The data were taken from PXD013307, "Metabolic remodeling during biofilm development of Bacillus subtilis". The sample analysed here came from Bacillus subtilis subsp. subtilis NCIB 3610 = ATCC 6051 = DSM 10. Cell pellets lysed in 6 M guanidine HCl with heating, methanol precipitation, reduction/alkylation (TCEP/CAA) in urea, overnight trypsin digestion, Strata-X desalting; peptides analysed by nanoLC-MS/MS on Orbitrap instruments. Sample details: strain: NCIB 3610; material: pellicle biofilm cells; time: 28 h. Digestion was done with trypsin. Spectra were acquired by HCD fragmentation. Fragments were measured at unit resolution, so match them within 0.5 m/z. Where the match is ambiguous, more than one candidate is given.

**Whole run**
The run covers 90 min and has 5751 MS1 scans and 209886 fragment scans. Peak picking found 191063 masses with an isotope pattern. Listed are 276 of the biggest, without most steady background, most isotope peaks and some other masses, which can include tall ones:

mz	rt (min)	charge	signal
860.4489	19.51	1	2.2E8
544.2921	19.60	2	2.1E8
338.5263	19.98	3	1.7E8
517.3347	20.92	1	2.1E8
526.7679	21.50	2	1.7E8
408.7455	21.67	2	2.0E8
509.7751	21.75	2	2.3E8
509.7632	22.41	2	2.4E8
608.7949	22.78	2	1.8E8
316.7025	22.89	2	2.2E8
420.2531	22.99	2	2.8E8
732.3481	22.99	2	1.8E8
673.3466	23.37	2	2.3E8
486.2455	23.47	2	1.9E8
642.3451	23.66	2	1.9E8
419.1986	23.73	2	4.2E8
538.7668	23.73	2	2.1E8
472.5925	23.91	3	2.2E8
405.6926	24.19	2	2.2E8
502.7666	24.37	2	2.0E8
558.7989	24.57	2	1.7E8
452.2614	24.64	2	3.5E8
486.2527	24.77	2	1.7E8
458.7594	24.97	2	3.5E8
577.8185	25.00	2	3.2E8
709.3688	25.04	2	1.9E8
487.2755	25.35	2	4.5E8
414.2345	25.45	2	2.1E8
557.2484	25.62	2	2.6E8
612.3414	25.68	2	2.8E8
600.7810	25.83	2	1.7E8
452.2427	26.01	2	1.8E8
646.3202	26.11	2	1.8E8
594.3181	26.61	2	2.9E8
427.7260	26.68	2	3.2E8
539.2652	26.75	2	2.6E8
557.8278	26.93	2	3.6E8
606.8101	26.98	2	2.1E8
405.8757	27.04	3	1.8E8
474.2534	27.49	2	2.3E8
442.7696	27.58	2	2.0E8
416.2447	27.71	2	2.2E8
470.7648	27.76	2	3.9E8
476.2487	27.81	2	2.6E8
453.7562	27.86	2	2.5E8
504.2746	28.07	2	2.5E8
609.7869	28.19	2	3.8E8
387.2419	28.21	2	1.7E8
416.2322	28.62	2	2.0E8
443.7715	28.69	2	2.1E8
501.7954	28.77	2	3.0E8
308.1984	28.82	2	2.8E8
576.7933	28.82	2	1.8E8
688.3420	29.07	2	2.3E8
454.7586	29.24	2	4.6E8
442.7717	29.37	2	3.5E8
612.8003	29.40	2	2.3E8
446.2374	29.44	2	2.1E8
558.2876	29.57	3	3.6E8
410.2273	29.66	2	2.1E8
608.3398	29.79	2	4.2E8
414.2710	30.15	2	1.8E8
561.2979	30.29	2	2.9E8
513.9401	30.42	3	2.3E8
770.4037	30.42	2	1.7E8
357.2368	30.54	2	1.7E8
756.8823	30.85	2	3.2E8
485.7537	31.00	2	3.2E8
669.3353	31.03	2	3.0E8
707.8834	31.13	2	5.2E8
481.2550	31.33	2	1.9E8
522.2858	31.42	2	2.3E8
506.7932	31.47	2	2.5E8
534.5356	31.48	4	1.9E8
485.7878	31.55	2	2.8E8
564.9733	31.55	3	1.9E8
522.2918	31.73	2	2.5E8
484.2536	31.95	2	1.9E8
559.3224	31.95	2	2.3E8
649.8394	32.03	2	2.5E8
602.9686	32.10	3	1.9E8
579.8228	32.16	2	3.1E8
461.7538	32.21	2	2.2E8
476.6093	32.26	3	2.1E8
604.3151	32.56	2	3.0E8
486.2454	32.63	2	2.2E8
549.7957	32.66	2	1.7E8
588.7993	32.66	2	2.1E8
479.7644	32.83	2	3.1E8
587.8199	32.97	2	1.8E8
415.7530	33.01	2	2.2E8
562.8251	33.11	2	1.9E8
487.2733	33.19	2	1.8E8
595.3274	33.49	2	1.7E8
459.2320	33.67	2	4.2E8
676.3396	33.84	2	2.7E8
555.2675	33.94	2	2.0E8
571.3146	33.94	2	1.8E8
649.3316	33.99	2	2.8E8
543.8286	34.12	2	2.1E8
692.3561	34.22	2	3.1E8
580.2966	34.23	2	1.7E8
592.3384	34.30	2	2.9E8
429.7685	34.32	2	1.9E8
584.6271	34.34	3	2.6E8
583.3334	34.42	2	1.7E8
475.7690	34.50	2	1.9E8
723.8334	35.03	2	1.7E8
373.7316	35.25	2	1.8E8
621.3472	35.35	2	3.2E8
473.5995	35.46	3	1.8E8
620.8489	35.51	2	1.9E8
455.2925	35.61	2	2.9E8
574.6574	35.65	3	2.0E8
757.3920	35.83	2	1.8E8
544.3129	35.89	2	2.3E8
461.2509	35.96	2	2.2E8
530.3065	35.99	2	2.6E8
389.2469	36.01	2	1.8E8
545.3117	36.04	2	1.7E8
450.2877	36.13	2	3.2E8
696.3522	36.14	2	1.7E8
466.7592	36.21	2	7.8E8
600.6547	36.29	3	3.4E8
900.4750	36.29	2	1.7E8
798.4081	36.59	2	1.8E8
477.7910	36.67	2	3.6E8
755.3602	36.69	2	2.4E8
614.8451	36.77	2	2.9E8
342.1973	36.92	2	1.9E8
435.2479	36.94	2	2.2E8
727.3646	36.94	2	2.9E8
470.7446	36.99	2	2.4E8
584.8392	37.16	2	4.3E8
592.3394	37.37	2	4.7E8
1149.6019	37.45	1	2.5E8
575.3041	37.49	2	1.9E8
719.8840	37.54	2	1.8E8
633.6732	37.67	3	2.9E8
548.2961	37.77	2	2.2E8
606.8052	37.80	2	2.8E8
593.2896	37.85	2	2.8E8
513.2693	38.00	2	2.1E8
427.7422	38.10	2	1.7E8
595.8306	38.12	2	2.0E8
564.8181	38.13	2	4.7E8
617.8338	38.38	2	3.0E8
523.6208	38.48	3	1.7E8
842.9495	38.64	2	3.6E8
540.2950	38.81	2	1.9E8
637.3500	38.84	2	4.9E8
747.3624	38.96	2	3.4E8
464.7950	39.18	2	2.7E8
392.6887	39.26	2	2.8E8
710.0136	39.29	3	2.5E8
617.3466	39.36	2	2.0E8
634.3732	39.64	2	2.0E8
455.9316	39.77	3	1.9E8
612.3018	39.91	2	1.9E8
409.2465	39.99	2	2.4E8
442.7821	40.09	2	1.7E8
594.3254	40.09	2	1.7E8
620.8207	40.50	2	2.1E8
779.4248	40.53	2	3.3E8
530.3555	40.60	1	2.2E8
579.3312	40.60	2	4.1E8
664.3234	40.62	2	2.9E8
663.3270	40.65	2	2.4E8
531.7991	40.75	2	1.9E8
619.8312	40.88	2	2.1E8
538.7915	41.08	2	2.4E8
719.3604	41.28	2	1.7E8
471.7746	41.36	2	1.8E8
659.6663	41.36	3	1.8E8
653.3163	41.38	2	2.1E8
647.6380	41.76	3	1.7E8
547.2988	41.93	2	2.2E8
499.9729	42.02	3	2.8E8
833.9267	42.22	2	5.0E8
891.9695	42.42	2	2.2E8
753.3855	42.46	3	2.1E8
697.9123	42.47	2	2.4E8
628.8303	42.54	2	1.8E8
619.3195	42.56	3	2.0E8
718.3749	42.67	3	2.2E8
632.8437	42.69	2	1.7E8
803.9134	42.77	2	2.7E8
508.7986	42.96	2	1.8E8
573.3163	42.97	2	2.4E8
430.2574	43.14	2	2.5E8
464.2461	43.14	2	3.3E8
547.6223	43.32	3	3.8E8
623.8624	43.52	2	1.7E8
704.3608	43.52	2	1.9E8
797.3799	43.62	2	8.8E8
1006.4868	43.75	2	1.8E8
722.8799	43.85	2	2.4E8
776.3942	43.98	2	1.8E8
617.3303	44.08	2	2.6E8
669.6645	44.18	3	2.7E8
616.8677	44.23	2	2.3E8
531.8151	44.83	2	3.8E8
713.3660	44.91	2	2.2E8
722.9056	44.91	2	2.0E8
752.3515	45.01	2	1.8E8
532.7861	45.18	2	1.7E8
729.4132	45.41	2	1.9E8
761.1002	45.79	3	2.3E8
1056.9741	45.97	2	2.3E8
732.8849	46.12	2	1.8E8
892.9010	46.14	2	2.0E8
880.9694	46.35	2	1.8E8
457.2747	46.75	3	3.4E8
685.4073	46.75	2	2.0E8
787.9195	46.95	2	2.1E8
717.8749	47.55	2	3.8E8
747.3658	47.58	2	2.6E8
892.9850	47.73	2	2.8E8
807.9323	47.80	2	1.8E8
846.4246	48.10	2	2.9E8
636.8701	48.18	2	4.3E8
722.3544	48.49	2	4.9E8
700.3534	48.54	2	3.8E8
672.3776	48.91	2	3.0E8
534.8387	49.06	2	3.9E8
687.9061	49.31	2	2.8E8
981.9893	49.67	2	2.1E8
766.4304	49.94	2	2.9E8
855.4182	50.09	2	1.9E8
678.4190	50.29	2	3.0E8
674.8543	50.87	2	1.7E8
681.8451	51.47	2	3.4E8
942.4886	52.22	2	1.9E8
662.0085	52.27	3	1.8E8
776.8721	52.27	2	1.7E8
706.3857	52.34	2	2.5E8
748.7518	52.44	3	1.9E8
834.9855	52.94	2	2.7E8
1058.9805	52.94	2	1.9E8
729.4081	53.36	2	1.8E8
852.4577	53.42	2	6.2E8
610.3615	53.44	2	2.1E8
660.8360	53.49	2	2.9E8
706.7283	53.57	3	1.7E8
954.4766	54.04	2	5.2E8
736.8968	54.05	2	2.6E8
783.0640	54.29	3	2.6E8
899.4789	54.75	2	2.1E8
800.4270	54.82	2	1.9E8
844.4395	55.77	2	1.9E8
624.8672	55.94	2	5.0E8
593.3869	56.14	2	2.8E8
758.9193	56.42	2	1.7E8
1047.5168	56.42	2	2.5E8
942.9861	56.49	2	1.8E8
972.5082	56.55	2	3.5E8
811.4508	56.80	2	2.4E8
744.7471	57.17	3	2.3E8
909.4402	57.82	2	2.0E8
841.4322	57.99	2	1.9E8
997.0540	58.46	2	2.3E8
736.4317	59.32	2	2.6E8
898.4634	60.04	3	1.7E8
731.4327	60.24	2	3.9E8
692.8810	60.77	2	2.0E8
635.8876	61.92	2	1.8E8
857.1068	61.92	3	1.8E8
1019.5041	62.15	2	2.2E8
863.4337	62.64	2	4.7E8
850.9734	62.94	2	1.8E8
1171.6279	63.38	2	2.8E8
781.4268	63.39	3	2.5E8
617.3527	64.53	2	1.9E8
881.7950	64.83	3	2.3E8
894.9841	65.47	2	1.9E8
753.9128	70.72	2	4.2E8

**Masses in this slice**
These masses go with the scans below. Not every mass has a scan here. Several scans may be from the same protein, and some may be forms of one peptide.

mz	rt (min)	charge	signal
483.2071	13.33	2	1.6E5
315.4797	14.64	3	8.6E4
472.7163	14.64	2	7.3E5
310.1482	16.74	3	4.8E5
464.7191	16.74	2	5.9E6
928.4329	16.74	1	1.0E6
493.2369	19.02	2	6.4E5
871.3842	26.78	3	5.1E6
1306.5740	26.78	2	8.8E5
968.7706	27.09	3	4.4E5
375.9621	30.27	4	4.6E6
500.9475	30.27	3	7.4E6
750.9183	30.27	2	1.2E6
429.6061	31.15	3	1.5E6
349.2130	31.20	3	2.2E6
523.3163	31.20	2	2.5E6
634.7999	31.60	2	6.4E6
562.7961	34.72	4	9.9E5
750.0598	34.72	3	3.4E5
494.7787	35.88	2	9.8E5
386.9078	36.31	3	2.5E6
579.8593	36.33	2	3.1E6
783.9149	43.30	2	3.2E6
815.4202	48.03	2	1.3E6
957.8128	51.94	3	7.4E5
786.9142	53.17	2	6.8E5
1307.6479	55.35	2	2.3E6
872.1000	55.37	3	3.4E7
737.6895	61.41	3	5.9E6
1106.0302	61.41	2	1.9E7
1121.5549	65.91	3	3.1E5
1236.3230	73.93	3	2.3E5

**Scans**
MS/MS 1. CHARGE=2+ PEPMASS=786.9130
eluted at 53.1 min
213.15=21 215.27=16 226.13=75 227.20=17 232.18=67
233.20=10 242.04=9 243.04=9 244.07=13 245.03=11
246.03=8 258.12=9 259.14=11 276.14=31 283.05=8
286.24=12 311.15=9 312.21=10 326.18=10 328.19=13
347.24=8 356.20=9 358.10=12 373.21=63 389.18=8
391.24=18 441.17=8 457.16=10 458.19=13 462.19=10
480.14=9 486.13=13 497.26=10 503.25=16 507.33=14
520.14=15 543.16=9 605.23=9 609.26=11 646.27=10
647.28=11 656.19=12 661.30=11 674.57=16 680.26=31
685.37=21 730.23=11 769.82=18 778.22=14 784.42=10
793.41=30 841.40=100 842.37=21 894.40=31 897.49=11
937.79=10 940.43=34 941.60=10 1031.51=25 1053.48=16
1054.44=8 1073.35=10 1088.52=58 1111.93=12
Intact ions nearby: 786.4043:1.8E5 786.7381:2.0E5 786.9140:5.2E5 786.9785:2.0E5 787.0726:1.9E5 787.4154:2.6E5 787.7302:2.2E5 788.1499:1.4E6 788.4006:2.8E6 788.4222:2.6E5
Match: FQDEIVPVNWIGR
Reliability: high, 98%
Also possible: none
From: Acetyl-CoA acetyltransferase (mmgA, P45855)
Explained peaks: 232.18 [y2 +GR], 841.40 [y7], 940.43 [y8 +V], 1053.48 [y9 +I], 276.14 [b2 +FQ], 391.24 [b3 +D], 520.14 [b4 +E], 328.19 [y3-NH3], 258.12 [b2-H2O], 259.14 [b2-NH3], 503.25 [b4-NH3], 605.23 [a5], 373.21 [b3-H2O or y6²⁺], 842.37 [y7 isotope], 941.60 [y8 isotope], 1054.44 [y9 isotope]

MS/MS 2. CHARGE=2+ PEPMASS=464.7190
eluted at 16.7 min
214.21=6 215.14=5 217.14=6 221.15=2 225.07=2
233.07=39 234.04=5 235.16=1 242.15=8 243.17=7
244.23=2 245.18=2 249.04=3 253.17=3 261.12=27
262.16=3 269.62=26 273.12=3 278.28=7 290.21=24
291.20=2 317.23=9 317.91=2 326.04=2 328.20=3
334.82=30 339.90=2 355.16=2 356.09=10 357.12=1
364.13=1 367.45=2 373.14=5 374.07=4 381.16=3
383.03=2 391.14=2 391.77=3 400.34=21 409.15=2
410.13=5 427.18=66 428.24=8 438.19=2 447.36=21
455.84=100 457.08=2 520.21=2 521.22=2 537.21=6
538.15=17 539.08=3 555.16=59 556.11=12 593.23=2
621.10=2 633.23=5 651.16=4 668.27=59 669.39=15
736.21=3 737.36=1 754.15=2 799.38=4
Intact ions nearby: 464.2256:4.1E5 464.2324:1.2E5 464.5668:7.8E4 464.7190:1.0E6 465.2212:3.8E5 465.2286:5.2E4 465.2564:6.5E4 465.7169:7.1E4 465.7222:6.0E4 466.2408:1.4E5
Match: EMLQHDR
Reliability: high, 99%
Also possible: none
From: Chaperone protein HtpG (htpG, P46208)
Explained peaks: 290.21 [y2 +DR], 427.18 [y3 +H], 555.16 [y4 +Q], 668.27 [y5 +L], 334.82 [y5²⁺], 799.38 [y6 +M], 400.34 [y6²⁺], 261.12 [b2 +EM], 273.12 [y2-NH3], 410.13 [y3-NH3], 537.21 [y4-H2O], 538.15 [y4-NH3], 356.09 [b3-H2O], 736.21 [b6-H2O], 233.07 [a2], 455.84 [prec-H2O²⁺], 357.12 [b3-H2O isotope], 428.24 [y3 isotope], 539.08 [y4-NH3 isotope], 556.11 [y4 isotope], 669.39 [y5 isotope]

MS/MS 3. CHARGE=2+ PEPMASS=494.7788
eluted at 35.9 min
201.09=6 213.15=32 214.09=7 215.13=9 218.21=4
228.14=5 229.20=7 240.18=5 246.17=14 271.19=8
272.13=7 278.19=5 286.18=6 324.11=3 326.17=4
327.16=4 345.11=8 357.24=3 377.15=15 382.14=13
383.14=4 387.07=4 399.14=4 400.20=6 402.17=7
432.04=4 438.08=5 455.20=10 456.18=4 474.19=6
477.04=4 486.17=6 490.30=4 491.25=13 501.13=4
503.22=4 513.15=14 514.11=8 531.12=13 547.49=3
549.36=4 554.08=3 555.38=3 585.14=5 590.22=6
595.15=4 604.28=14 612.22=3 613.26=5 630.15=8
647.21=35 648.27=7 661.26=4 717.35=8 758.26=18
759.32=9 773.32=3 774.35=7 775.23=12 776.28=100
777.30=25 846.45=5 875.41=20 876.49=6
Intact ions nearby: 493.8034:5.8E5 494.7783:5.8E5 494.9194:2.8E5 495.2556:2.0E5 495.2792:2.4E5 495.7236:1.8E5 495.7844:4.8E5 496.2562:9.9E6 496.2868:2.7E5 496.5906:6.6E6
Match: AAELGGIVMK
Reliability: fairly high, 90%
Also possible: none
From: Acetyl-CoA acetyltransferase (mmgA, P45855)
Explained peaks: 278.19 [y2 +MK], 377.15 [y3 +V], 490.30 [y4 +I], 604.28 [y6 +GG], 717.35 [y7 +L], 846.45 [y8 +E], 612.22 [b7], 357.24 [a4]

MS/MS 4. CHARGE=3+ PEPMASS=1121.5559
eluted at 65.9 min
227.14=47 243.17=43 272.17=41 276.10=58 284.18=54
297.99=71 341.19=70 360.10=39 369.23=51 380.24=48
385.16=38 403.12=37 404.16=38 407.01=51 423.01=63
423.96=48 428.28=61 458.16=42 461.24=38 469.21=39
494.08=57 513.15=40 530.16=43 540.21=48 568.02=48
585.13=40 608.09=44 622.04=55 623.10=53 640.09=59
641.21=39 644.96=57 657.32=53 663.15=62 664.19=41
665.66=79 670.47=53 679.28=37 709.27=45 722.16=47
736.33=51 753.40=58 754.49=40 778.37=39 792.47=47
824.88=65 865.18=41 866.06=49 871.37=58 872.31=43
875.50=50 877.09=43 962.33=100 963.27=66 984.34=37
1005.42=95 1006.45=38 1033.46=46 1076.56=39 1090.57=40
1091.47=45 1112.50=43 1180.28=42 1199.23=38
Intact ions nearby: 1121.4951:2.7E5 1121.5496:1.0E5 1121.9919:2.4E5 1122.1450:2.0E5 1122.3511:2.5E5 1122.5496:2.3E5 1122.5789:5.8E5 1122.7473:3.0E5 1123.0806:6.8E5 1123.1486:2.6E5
Match: unidentified

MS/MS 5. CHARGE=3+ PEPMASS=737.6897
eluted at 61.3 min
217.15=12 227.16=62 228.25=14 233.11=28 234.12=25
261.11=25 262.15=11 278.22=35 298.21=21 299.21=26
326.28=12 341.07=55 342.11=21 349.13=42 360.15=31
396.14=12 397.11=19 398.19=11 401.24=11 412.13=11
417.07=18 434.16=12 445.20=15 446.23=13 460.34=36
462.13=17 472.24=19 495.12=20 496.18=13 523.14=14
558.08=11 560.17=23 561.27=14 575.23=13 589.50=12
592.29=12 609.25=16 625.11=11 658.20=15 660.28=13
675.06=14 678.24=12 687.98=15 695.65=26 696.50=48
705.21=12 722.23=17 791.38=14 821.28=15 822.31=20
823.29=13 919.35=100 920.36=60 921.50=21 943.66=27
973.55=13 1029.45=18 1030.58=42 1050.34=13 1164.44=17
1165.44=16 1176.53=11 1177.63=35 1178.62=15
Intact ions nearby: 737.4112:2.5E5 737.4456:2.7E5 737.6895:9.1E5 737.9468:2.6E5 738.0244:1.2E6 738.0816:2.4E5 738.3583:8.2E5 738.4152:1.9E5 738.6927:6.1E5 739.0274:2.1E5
Match: YNAILFVPENMPFDYYSK
Reliability: high, 99%
Also possible: none
From: Chaperone protein HtpG (htpG, P46208)
Explained peaks: 234.12 [y2 +SK], 397.11 [y3 +Y], 560.17 [y4 +Y], 822.31 [y6 +FD], 919.35 [y7 +P], 460.34 [y7²⁺], 1050.34 [y8 +M], 1164.44 [y9 +N], 278.22 [b2 +YN], 349.13 [b3 +A], 462.13 [b4 +I], 575.23 [b5 +L], 658.20 [y5-NH3], 445.20 [b4-NH3], 1029.45 [b9-H2O], 434.16 [a4], 695.65 [y11²⁺ or b12²⁺], 823.29 [y6 isotope], 920.36 [y7 isotope], 1165.44 [y9 isotope]

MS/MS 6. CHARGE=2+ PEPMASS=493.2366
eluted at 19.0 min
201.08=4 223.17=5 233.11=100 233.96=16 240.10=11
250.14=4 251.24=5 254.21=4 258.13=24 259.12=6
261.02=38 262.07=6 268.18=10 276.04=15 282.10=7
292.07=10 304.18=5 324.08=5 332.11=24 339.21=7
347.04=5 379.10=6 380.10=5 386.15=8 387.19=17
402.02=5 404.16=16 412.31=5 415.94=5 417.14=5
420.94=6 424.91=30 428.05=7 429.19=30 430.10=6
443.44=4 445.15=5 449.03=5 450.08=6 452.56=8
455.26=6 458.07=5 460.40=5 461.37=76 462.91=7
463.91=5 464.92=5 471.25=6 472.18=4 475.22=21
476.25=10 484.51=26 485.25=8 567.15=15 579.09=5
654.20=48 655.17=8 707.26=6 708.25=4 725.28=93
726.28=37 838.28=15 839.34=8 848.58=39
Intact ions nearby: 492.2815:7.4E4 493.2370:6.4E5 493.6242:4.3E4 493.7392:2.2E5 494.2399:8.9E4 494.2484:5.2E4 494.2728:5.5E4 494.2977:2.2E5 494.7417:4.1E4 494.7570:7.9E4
Match: M(ox)LASYQEK
Reliability: high, 99%
Also possible: none
From: Chaperone protein HtpG (htpG, P46208)
Explained peaks: 276.04 [y2 +EK], 404.16 [y3 +Q], 567.15 [y4 +Y], 654.20 [y5 +S], 725.28 [y6 +A], 838.28 [y7 +L], 261.02 [b2 +M(ox)L], 332.11 [b3 +A], 258.13 [y2-H2O], 386.15 [y3-H2O], 387.19 [y3-NH3], 707.26 [y6-H2O], 233.11 [a2], 655.17 [y5 isotope], 726.28 [y6 isotope]

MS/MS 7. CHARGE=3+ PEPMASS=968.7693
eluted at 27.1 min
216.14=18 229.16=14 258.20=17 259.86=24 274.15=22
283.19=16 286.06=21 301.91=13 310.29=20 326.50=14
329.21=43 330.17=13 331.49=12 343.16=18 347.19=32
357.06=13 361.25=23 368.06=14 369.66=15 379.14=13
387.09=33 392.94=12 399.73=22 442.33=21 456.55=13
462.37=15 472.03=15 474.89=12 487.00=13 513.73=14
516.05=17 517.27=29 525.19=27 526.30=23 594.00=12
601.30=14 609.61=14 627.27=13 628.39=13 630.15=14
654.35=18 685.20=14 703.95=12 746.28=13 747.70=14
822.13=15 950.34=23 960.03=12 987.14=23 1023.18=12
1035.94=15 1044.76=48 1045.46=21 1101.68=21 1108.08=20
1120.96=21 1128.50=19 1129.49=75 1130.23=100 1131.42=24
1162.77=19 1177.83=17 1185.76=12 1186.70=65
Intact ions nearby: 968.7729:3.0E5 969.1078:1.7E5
Match: SVSSGDLGIDTDEDQKQSEEEESKYK with an M+1 precursor
Reliability: medium, 75%
Also possible: SVSSGDLGIDTDEDQKQ(deam)SEEEESKYK (very low, 10%)
From: Chaperone protein HtpG (htpG, P46208)
Explained peaks (top candidate): 310.29 [y2 +YK], 525.19 [y4 +SK], 654.35 [y5 +E], 1128.50 [y9], 987.14 [y16²⁺], 1044.76 [y17²⁺ +D], 1129.49 [y19²⁺ +GI], 274.15 [b3 +SVS], 361.25 [b4 +S], 343.16 [b4-H2O]

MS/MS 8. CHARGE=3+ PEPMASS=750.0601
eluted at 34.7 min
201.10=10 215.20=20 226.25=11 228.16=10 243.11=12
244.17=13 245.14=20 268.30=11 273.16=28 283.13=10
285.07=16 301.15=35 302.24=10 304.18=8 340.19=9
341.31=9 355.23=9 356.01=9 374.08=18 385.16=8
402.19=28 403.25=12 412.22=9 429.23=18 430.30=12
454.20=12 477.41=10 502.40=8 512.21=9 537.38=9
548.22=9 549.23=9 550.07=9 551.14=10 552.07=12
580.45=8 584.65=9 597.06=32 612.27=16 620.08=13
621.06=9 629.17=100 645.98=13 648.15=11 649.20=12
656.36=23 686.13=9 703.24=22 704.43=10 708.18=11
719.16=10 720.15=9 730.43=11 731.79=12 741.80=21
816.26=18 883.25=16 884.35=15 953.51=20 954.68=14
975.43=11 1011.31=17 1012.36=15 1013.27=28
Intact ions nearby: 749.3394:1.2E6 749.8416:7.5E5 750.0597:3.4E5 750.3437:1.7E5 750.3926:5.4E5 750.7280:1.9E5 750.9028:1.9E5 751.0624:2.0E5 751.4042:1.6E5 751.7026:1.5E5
Match: HYGFDKPLTHVHISVDGAVR
Reliability: fairly high, 90%
Also possible: none
From: Chaperone protein HtpG (htpG, P46208)
Explained peaks: 402.19 [y4], 703.24 [y7 +SVD], 816.26 [y8 +I], 953.51 [y9 +H], 645.98 [y12²⁺ +THV], 301.15 [b2 +HY], 620.08 [b5 +GFD], 648.15 [b11²⁺], 385.16 [y4-NH3], 704.43 [y7 isotope], 954.68 [y9 isotope]

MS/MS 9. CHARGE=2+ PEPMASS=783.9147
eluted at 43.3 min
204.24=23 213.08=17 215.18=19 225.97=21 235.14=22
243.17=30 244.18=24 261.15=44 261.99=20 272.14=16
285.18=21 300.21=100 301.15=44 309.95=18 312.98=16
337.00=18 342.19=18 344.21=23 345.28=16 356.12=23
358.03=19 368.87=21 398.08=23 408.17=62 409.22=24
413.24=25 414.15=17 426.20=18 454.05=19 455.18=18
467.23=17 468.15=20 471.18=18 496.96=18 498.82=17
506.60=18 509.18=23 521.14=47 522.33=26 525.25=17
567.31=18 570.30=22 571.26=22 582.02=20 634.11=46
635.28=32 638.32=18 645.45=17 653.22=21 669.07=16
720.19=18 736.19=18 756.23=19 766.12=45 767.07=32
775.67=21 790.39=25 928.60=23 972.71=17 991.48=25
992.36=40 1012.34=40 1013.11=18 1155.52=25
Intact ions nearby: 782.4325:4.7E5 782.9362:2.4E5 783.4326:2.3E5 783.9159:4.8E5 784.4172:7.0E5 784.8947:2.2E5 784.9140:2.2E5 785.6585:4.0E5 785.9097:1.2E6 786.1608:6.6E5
Match: GLELYSNGVLIM(ox)NK
Reliability: high, 99%
Also possible: none
From: Chaperone protein HtpG (htpG, P46208)
Explained peaks: 261.15 [y2 +NK], 408.17 [y3 +M(ox)], 521.14 [y4 +I], 790.39 [y7 +GVL], 991.48 [y9 +SN], 300.21 [b3 +GLE], 413.24 [b4 +L], 243.17 [y2-H2O], 272.14 [a3], 409.22 [y3 isotope]

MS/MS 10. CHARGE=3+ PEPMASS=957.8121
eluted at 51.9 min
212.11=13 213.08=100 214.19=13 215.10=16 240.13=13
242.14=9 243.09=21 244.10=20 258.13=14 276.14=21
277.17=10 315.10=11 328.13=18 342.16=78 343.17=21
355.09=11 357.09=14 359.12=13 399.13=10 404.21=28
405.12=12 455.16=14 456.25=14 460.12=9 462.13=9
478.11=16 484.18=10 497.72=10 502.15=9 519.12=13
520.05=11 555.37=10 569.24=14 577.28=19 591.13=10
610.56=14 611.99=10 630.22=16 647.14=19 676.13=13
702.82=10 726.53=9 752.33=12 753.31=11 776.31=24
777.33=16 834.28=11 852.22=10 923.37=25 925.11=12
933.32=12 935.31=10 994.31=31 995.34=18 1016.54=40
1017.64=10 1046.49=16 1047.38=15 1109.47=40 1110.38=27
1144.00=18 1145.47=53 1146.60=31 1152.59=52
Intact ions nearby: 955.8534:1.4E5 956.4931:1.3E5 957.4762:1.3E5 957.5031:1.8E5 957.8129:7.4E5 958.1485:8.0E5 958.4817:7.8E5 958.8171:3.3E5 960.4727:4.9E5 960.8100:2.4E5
Match: VLEINPNHEVFQTLQDAFEQDKEK
Reliability: high, 99%
Also possible: none
From: Chaperone protein HtpG (htpG, P46208)
Explained peaks: 276.14 [y2 +EK], 404.21 [y3 +K], 519.12 [y4 +D], 776.31 [y6 +EQ], 923.37 [y7 +F], 462.13 [y7²⁺], 994.31 [y8 +A], 497.72 [y8²⁺], 1109.47 [y9 +D], 555.37 [y9²⁺], 726.53 [y12²⁺ +TLQ], 213.08 [b2 +VL], 342.16 [b3 +E], 455.16 [b4 +I], 569.24 [b5 +N], 1145.47 [b10], 258.13 [y2-H2O], 502.15 [y4-NH3], 630.22 [y5-NH3], 647.14 [y5 or b11²⁺], 752.33 [a7 or b13-H2O²⁺], 1046.49 [b9 or y17²⁺], 995.34 [y8 isotope], 1110.38 [y9 isotope], 1146.60 [b10 isotope]

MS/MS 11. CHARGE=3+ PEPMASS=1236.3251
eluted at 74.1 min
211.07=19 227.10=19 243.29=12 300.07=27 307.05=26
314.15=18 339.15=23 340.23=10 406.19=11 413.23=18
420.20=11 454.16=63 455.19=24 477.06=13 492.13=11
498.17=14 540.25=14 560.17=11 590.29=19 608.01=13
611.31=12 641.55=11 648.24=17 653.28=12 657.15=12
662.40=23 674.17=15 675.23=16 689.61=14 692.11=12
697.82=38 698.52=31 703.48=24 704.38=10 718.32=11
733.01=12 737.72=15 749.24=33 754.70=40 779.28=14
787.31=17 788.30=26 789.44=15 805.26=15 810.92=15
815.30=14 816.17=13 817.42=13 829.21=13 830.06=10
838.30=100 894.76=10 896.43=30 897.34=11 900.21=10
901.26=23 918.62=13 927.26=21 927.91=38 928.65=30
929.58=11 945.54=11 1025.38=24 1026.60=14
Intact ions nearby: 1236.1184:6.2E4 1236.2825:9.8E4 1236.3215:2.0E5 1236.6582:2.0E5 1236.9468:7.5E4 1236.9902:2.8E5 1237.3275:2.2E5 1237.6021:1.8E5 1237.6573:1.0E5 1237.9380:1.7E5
Match: LSLYTNLLYNQALLIEGLPIQDPVEFTNNIC(cam)K
Reliability: high, 99%
Also possible: none
From: Chaperone protein HtpG (htpG, P46208)
Explained peaks: 307.05 [y2 +C(cam)K], 420.20 [y3 +I], 648.24 [y5 +NN], 749.24 [y6 +T], 896.43 [y7 +F], 1025.38 [y8 +E], 838.30 [y14²⁺], 314.15 [b3 +LSL], 697.82 [b12²⁺], 675.23 [b6-NH3], 787.31 [b7-H2O], 897.34 [y7 isotope]

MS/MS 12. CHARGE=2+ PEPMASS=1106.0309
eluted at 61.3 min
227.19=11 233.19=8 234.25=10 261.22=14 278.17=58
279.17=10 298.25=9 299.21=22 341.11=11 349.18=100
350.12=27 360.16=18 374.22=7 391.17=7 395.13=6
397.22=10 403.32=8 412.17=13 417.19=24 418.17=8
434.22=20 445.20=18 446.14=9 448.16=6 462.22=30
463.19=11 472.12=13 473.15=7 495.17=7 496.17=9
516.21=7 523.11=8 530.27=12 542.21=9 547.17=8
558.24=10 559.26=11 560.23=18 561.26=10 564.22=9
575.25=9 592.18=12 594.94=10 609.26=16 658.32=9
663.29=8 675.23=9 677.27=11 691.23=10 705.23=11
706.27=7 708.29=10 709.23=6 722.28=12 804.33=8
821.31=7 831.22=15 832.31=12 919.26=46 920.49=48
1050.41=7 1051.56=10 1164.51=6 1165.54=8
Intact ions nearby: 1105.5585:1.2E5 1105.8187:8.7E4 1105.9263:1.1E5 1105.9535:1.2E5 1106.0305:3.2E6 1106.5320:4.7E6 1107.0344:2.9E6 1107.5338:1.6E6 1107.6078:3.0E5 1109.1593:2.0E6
Same neutral mass as scan 5, in a different charge state and at about the same time. Recurring here: scan 5's b4, b5, y2, y3, y4, y7, y8 and y9.
Match: YNAILFVPENMPFDYYSK
Reliability: high, 99%
Also possible: none
From: Chaperone protein HtpG (htpG, P46208)
Explained peaks: 234.25 [y2 +SK], 397.22 [y3 +Y], 560.23 [y4 +Y], 675.23 [y5 +D], 919.26 [y7 +PF], 1050.41 [y8 +M], 1164.51 [y9 +N], 278.17 [b2 +YN], 349.18 [b3 +A], 462.22 [b4 +I], 575.25 [b5 +L], 722.28 [b6 +F], 821.31 [b7 +V], 542.21 [y4-H2O], 658.32 [y5-NH3], 261.22 [b2-NH3], 445.20 [b4-NH3], 558.24 [b5-NH3], 705.23 [b6-NH3], 434.22 [a4], 547.17 [a5], 350.12 [b3 isotope], 463.19 [b4 isotope]

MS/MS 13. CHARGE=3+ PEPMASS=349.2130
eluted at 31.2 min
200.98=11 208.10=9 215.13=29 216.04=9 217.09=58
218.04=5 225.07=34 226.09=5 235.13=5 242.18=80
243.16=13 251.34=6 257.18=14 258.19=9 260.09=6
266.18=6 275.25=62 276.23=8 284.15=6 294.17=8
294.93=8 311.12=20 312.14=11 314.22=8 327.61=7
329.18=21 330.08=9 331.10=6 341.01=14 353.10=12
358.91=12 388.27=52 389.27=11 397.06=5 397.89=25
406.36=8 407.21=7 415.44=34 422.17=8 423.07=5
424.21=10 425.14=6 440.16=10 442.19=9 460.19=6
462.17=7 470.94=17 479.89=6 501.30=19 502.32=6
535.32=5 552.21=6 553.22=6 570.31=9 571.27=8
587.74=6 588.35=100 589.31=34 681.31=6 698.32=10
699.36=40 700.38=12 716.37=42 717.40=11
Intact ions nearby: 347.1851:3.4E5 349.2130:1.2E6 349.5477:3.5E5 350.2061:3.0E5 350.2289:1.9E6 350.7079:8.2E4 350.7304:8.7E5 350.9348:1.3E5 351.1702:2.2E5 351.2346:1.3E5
Match: SELQSLLKK
Reliability: high, 99%
Also possible: none
From: Chaperone protein HtpG (htpG, P46208)
Explained peaks: 275.25 [y2 +KK], 388.27 [y3 +L], 501.30 [y4 +L], 251.34 [y4²⁺], 588.35 [y5 +S], 716.37 [y6 +Q], 358.91 [y6²⁺], 415.44 [y7²⁺ +L], 479.89 [y8²⁺ +E], 217.09 [b2 +SE], 257.18 [y2-H2O], 440.16 [b4-H2O], 389.27 [y3 isotope], 502.32 [y4 isotope], 589.31 [y5 isotope], 717.40 [y6 isotope]

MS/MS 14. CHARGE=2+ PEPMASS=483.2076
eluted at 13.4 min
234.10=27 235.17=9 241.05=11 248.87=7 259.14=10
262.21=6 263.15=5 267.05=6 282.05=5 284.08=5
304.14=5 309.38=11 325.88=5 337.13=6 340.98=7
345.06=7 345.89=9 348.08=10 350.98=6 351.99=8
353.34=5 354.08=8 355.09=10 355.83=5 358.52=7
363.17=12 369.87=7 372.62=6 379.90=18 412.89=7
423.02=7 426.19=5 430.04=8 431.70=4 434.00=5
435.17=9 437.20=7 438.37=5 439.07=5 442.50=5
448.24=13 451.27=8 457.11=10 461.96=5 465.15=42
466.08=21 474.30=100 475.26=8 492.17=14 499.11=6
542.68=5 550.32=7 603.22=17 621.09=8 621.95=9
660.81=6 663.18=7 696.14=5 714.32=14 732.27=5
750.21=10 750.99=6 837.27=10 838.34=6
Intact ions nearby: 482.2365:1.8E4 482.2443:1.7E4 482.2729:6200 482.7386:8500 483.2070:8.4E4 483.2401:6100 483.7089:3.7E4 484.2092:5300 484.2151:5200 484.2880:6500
Match: QSEEEESK
Reliability: high, 99%
Also possible: none
From: Chaperone protein HtpG (htpG, P46208)
Explained peaks: 234.10 [y2 +SK], 363.17 [y3 +E], 492.17 [y4 +E], 750.21 [y6 +EE], 837.27 [y7 +S], 345.06 [b3 +QSE], 603.22 [b5 +EE], 457.11 [b4-NH3], 474.30 [prec-H2O²⁺], 838.34 [y7 isotope]

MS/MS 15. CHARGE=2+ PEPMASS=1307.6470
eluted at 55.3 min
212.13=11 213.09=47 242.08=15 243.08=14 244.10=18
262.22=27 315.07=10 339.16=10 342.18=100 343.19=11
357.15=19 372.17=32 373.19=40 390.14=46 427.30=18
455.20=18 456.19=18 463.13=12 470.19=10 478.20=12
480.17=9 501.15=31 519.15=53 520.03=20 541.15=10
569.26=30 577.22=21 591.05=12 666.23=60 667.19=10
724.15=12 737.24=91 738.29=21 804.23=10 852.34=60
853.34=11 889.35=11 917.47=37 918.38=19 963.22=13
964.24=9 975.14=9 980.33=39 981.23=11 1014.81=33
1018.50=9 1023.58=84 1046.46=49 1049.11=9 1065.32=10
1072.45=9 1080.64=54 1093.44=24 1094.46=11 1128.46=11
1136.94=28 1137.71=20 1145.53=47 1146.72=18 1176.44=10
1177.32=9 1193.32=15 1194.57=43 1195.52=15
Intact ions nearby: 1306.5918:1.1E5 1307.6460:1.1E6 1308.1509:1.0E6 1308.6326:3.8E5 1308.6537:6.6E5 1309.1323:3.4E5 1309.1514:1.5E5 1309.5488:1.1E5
Compared with scan 10, the neutral mass is about 257.14 Da lighter. Recurring here: that scan's b2, b3, b4, b5 and b10. Moved by the same mass: scan 10's y4 to 262.22 (y2 here), y6 to 519.15 (y4 here), y7 to 666.23 (y5 here), y8 to 737.24 (y6 here), y9 to 852.34 (y7 here).
Match: VLEINPNHEVFQTLQDAFEQDK
Reliability: high, 99%
Also possible: none
From: Chaperone protein HtpG (htpG, P46208)
Explained peaks: 262.22 [y2 +DK], 390.14 [y3 +Q], 519.15 [y4 +E], 666.23 [y5 +F], 737.24 [y6 +A], 852.34 [y7 +D], 980.33 [y8 +Q], 1093.44 [y9 +L], 1194.57 [y10 +T], 1023.58 [y17²⁺], 1080.64 [y18²⁺ +N], 1136.94 [y19²⁺ +I], 213.09 [b2 +VL], 342.18 [b3 +E], 455.20 [b4 +I], 569.26 [b5 +N], 917.47 [b8 +PNH], 1046.46 [b9 +E], 1145.53 [b10 +V], 244.10 [y2-H2O], 372.17 [y3-H2O], 501.15 [y4-H2O], 1128.46 [b10-NH3], 427.30 [a4], 889.35 [a8], 1018.50 [a9], 975.14 [y16²⁺ or b17²⁺], 520.03 [y4 isotope], 667.19 [y5 isotope], 738.29 [y6 isotope], 853.34 [y7 isotope], 918.38 [b8 isotope], 981.23 [y8 isotope], 1094.46 [y9 isotope], 1146.72 [b10 isotope], 1195.52 [y10 isotope]

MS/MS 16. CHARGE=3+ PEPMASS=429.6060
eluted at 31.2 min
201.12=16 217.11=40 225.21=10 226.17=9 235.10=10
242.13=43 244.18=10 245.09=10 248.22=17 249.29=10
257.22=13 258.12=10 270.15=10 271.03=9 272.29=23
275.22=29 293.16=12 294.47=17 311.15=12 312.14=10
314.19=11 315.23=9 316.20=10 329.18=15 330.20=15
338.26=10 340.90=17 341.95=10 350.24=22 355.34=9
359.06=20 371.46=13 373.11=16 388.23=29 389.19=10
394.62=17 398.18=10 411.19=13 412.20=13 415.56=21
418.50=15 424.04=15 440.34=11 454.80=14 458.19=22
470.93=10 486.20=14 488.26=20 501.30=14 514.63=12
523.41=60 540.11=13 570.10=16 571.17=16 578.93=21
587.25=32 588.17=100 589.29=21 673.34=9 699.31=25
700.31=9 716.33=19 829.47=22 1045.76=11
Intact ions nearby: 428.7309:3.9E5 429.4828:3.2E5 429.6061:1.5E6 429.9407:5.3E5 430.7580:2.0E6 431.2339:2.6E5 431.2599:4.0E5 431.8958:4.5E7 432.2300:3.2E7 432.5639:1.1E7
Relative to scan 13, this peptide measures about 241.18 Da heavier. Shared peaks include that scan's y2, y3, y4, y5 and y6. Moved by the same mass: scan 13's b2 to 458.19 (b4 here).
Match: IKSELQSLLKK
Reliability: high, 99%
Also possible: none
From: Chaperone protein HtpG (htpG, P46208)
Explained peaks: 275.22 [y2 +KK], 388.23 [y3 +L], 501.30 [y4 +L], 588.17 [y5 +S], 716.33 [y6 +Q], 829.47 [y7 +L], 523.41 [y9²⁺ +SE], 587.25 [y10²⁺ +K], 242.13 [b2 +IK], 329.18 [b3 +S], 458.19 [b4 +E], 699.31 [b6 +LQ], 311.15 [b3-H2O], 389.19 [y3 isotope], 589.29 [y5 isotope], 700.31 [b6 isotope]

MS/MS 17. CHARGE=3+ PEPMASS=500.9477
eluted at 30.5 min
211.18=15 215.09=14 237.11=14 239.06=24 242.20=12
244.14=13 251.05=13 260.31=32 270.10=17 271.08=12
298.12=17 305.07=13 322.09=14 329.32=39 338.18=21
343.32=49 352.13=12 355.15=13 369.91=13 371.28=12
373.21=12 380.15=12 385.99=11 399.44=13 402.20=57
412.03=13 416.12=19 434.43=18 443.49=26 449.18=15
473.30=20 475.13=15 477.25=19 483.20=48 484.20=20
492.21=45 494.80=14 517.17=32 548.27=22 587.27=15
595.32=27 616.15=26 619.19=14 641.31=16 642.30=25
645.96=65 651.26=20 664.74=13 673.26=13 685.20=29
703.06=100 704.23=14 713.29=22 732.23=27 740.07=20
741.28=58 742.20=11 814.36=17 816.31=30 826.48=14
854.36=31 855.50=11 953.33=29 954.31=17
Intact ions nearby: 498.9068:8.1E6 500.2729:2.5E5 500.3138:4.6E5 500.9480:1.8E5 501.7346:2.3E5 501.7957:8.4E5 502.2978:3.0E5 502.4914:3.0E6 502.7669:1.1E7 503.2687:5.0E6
Against scan 8, the neutral mass is about 747.34 Da lighter. Shared peaks include scan 8's y4, y8, y9 and y12²⁺.
Match: PLTHVHISVDGAVR
Reliability: high, 99%
Also possible: none
From: Chaperone protein HtpG (htpG, P46208)
Explained peaks: 402.20 [y4], 517.17 [y5 +D], 616.15 [y6 +V], 352.13 [y7²⁺ +S], 816.31 [y8 +I], 953.33 [y9 +H], 477.25 [y9²⁺], 595.32 [y11²⁺ +HV], 645.96 [y12²⁺ +T], 449.18 [b4], 548.27 [b5 +V], 685.20 [b6 +H], 494.80 [prec-H2O³⁺], 954.31 [y9 isotope]

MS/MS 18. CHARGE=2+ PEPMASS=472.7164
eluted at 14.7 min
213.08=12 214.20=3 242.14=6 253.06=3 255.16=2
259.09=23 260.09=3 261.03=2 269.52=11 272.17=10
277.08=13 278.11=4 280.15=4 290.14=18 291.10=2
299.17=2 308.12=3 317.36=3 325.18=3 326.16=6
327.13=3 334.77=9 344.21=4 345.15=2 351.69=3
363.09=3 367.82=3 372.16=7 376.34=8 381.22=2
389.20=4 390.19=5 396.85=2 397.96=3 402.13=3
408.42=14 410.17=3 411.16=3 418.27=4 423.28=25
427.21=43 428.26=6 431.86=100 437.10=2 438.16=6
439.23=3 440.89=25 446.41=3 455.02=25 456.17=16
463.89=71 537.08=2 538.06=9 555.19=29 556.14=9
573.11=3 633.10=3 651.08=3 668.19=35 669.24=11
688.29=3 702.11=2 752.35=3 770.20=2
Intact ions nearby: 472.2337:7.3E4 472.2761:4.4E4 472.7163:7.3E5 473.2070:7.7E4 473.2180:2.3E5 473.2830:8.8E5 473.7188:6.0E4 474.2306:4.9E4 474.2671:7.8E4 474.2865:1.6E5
Against scan 2, the neutral mass is about 15.99 Da heavier. Shared peaks include that scan's y2, y3, y4, y5 and y5²⁺. Moved by the same mass, divided by the ion's charge: scan 2's b2 to 277.08, y6²⁺ to 408.42.
Match: EM(ox)LQHDR
Reliability: high, 99%
Also possible: none
From: Chaperone protein HtpG (htpG, P46208)
Explained peaks: 290.14 [y2 +DR], 427.21 [y3 +H], 555.19 [y4 +Q], 668.19 [y5 +L], 334.77 [y5²⁺], 408.42 [y6²⁺ +M(ox)], 277.08 [b2 +EM(ox)], 390.19 [b3 +L], 272.17 [y2-H2O], 410.17 [y3-NH3], 259.09 [b2-H2O], 372.16 [b3-H2O], 752.35 [b6-H2O], 463.89 [prec-H2O²⁺], 428.26 [y3 isotope], 556.14 [y4 isotope], 669.24 [y5 isotope]

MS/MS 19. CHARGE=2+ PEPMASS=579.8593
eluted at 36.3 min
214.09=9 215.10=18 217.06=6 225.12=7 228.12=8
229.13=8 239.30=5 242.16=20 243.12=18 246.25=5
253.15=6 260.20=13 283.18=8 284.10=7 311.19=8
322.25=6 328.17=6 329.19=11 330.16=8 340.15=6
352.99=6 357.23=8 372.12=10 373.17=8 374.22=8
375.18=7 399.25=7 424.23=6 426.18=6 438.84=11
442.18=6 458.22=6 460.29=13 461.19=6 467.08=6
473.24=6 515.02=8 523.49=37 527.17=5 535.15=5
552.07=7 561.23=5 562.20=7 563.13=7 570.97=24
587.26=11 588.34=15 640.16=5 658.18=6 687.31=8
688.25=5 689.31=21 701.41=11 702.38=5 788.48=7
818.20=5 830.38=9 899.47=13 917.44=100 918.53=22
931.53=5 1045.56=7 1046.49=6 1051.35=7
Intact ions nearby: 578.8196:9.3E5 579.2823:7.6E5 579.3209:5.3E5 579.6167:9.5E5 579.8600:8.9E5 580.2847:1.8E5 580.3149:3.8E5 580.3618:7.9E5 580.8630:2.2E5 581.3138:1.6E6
Relative to scan 16, this peptide measures about 128.09 Da lighter. Shared peaks include scan 16's b2, b3 and b4. Moved by the same mass, divided by the ion's charge: that scan's y3 to 260.20 (y2 here), y5 to 460.29 (y4 here), y6 to 588.34 (y5 here), y7 to 701.41 (y6 here), y10²⁺ to 523.49 (y9²⁺ here).
Match: IKSELQSLLK
Reliability: high, 99%
Also possible: none
From: Chaperone protein HtpG (htpG, P46208)
Explained peaks: 260.20 [y2 +LK], 460.29 [y4 +SL], 588.34 [y5 +Q], 701.41 [y6 +L], 830.38 [y7 +E], 917.44 [y8 +S], 1045.56 [y9 +K], 523.49 [y9²⁺], 242.16 [b2 +IK], 329.19 [b3 +S], 458.22 [b4 +E], 899.47 [b8], 225.12 [b2-NH3], 311.19 [b3-H2O], 214.09 [a2], 570.97 [prec-H2O²⁺], 702.38 [y6 isotope], 918.53 [y8 isotope]

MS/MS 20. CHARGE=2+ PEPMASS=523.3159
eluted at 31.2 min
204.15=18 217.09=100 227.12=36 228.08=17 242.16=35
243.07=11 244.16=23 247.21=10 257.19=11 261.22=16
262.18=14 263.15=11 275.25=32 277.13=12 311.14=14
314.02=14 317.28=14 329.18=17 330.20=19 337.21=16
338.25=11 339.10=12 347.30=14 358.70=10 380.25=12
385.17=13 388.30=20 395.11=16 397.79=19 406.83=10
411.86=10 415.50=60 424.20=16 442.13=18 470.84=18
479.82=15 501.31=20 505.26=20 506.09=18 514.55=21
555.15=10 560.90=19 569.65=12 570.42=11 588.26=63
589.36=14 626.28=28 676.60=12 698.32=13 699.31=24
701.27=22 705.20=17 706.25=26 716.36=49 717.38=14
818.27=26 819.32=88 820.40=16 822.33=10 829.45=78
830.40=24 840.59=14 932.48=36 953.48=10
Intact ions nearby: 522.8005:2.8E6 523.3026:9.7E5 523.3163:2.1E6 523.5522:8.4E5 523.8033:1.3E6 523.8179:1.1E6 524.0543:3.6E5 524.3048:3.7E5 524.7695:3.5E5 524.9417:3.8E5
Same neutral mass as scan 13, at another charge and at about the same time. The peaks in common include that scan's b2, y2, y3, y4, y5, y6, y7²⁺ and y8²⁺.
Match: SELQSLLKK
Reliability: high, 99%
Also possible: none
From: Chaperone protein HtpG (htpG, P46208)
Explained peaks: 275.25 [y2 +KK], 388.30 [y3 +L], 501.31 [y4 +L], 588.26 [y5 +S], 716.36 [y6 +Q], 829.45 [y7 +L], 415.50 [y7²⁺], 479.82 [y8²⁺ +E], 217.09 [b2 +SE], 330.20 [b3 +L], 257.19 [y2-H2O], 514.55 [prec-H2O²⁺], 589.36 [y5 isotope], 717.38 [y6 isotope], 830.40 [y7 isotope]

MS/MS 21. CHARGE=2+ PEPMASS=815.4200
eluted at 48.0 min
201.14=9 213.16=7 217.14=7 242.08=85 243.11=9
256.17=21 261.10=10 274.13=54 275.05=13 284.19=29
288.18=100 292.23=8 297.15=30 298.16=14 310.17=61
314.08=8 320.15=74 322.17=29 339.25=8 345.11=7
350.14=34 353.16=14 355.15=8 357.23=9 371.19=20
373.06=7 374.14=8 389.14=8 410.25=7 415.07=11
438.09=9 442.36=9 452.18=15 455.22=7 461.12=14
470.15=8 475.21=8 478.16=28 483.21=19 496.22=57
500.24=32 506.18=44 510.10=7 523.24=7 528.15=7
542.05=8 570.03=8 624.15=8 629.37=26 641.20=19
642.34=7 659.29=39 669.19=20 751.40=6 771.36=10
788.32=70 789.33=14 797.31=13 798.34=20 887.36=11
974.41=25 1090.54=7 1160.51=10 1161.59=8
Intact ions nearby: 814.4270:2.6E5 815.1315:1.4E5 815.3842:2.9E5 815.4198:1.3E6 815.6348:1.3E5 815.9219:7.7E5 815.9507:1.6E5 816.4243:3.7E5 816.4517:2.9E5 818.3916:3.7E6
Match: LAGMPWSVPSETLNK
Reliability: high, 99%
Also possible: none
From: Acetyl-CoA acetyltransferase (mmgA, P45855)
Explained peaks: 261.10 [y2 +NK], 374.14 [y3 +L], 475.21 [y4 +T], 788.32 [y7 +PSE], 887.36 [y8 +V], 974.41 [y9 +S], 1160.51 [y10 +W], 629.37 [y11²⁺ +P], 242.08 [b3 +LAG], 373.06 [b4 +M], 470.15 [b5 +P], 357.23 [y3-NH3], 771.36 [y7-NH3], 355.15 [b4-H2O], 452.18 [b5-H2O], 345.11 [a4], 789.33 [y7 isotope], 1161.59 [y10 isotope]

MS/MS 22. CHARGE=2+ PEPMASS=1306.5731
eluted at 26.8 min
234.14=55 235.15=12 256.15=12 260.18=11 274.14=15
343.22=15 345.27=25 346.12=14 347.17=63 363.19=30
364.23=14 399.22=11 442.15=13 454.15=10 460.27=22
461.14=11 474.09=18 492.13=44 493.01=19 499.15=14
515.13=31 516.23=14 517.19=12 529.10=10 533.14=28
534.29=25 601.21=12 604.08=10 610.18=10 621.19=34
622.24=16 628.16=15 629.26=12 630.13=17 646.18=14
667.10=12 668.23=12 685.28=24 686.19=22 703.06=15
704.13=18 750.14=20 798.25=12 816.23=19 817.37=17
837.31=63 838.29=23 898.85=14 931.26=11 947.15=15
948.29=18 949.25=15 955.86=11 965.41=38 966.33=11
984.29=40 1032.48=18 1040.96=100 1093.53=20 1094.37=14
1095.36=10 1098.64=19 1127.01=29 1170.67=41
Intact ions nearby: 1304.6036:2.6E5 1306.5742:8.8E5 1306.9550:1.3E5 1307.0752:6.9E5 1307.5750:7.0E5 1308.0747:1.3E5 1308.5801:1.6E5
Compared with scan 14, this peptide measures about 1646.73 Da heavier. Shared peaks include that scan's y2, y3, y4, y6 and y7.
Match: SVSSGDLGIDTDEDQKQSEEEESK
Reliability: high, 99%
Also possible: none
From: Chaperone protein HtpG (htpG, P46208)
Explained peaks: 234.14 [y2 +SK], 363.19 [y3 +E], 492.13 [y4 +E], 621.19 [y5 +E], 750.14 [y6 +E], 837.31 [y7 +S], 965.41 [y8 +Q], 1093.53 [y9 +K], 898.85 [y15²⁺], 984.29 [y17²⁺ +GI], 1040.96 [y18²⁺ +L], 274.14 [b3 +SVS], 533.14 [b6 +SGD], 646.18 [b7 +L], 931.26 [b10 +GID], 1032.48 [b11 +T], 256.15 [b3-H2O], 343.22 [b4-H2O], 515.13 [b6-H2O], 685.28 [b8-H2O], 493.01 [y4 isotope], 516.23 [b6-H2O isotope], 622.24 [y5 isotope], 838.29 [y7 isotope], 966.33 [y8 isotope], 1094.37 [y9 isotope]

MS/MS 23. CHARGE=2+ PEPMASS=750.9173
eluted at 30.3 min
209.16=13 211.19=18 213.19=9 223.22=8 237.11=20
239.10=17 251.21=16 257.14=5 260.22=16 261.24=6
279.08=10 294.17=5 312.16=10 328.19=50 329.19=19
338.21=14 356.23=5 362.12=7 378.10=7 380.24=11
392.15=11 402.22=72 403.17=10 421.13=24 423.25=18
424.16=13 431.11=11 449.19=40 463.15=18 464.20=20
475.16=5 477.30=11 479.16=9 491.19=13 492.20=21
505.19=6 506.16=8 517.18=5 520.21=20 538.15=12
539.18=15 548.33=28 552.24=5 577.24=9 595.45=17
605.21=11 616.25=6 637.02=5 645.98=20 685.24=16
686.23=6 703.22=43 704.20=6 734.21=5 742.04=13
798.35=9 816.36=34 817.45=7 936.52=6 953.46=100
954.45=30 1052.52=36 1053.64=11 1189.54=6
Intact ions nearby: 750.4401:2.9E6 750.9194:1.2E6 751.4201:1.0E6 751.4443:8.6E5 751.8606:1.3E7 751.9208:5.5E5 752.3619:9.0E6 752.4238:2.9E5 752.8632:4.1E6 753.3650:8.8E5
The same neutral mass as scan 17, in a different charge state and at about the same time. The peaks in common include scan 17's y4, y5, y6, y8, y9, y9²⁺, y11²⁺ and y12²⁺.
Match: PLTHVHISVDGAVR
Reliability: high, 99%
Also possible: none
From: Chaperone protein HtpG (htpG, P46208)
Explained peaks: 402.22 [y4], 517.18 [y5 +D], 616.25 [y6 +V], 703.22 [y7 +S], 816.36 [y8 +I], 953.46 [y9 +H], 477.30 [y9²⁺], 1052.52 [y10 +V], 1189.54 [y11 +H], 595.45 [y11²⁺], 645.98 [y12²⁺ +T], 211.19 [b2 +PL], 312.16 [b3 +T], 449.19 [b4 +H], 548.33 [b5 +V], 685.24 [b6 +H], 257.14 [y2-NH3], 328.19 [y3-NH3], 936.52 [y9-NH3], 294.17 [b3-H2O], 431.11 [b4-H2O], 421.13 [a4], 520.21 [a5], 798.35 [b7 or y8-H2O], 742.04 [prec-H2O²⁺], 403.17 [y4 isotope], 704.20 [y7 isotope], 817.45 [y8 isotope], 954.45 [y9 isotope], 1053.64 [y10 isotope]

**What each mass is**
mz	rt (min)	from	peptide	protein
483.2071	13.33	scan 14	QSEEEESK	htpG
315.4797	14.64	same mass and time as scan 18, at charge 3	EM(ox)LQHDR	htpG
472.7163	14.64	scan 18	EM(ox)LQHDR	htpG
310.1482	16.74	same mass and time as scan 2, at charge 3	EMLQHDR	htpG
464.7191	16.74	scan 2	EMLQHDR	htpG
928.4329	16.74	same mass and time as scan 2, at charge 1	EMLQHDR	htpG
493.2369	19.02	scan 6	M(ox)LASYQEK	htpG
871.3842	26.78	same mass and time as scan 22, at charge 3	SVSSGDLGIDTDEDQKQSEEEESK	htpG
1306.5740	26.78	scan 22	SVSSGDLGIDTDEDQKQSEEEESK	htpG
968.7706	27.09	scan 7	SVSSGDLGIDTDEDQKQSEEEESKYK with an M+1 precursor (modification uncertain)	htpG
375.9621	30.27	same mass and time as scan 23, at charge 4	PLTHVHISVDGAVR	htpG
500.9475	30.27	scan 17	PLTHVHISVDGAVR	htpG
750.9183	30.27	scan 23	PLTHVHISVDGAVR	htpG
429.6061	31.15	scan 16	IKSELQSLLKK	htpG
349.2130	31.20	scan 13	SELQSLLKK	htpG
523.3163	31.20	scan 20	SELQSLLKK	htpG
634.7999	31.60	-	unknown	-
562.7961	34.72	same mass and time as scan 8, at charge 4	HYGFDKPLTHVHISVDGAVR	htpG
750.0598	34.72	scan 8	HYGFDKPLTHVHISVDGAVR	htpG
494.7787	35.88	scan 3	AAELGGIVMK	mmgA
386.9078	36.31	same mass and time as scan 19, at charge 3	IKSELQSLLK	htpG
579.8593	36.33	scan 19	IKSELQSLLK	htpG
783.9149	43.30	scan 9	GLELYSNGVLIM(ox)NK	htpG
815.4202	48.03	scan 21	LAGMPWSVPSETLNK	mmgA
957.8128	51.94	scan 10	VLEINPNHEVFQTLQDAFEQDKEK	htpG
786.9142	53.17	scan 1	FQDEIVPVNWIGR	mmgA
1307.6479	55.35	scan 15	VLEINPNHEVFQTLQDAFEQDK	htpG
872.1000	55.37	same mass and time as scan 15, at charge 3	VLEINPNHEVFQTLQDAFEQDK	htpG
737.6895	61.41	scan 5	YNAILFVPENMPFDYYSK	htpG
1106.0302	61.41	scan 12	YNAILFVPENMPFDYYSK	htpG
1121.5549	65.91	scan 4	unknown	-
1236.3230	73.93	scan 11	LSLYTNLLYNQALLIEGLPIQDPVEFTNNIC(cam)K	htpG

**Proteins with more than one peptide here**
- Scans 1, 3 and 21: 3 peptides of Acetyl-CoA acetyltransferase (mmgA, P45855). These scans cover residues 26-35, 72-86 and 195-207 of its 393 residues.
- Scans 2, 5, 6, 7, 8, 9, 10, 11, 12, 13, 14, 15, 16, 17, 18, 19, 20, 22 and 23: 15 peptides of Chaperone protein HtpG (htpG, P46208). These scans cover residues 259-296, 301-314, 342-348, 361-371, 474-481, 485-510 and 568-623 of its 626 residues.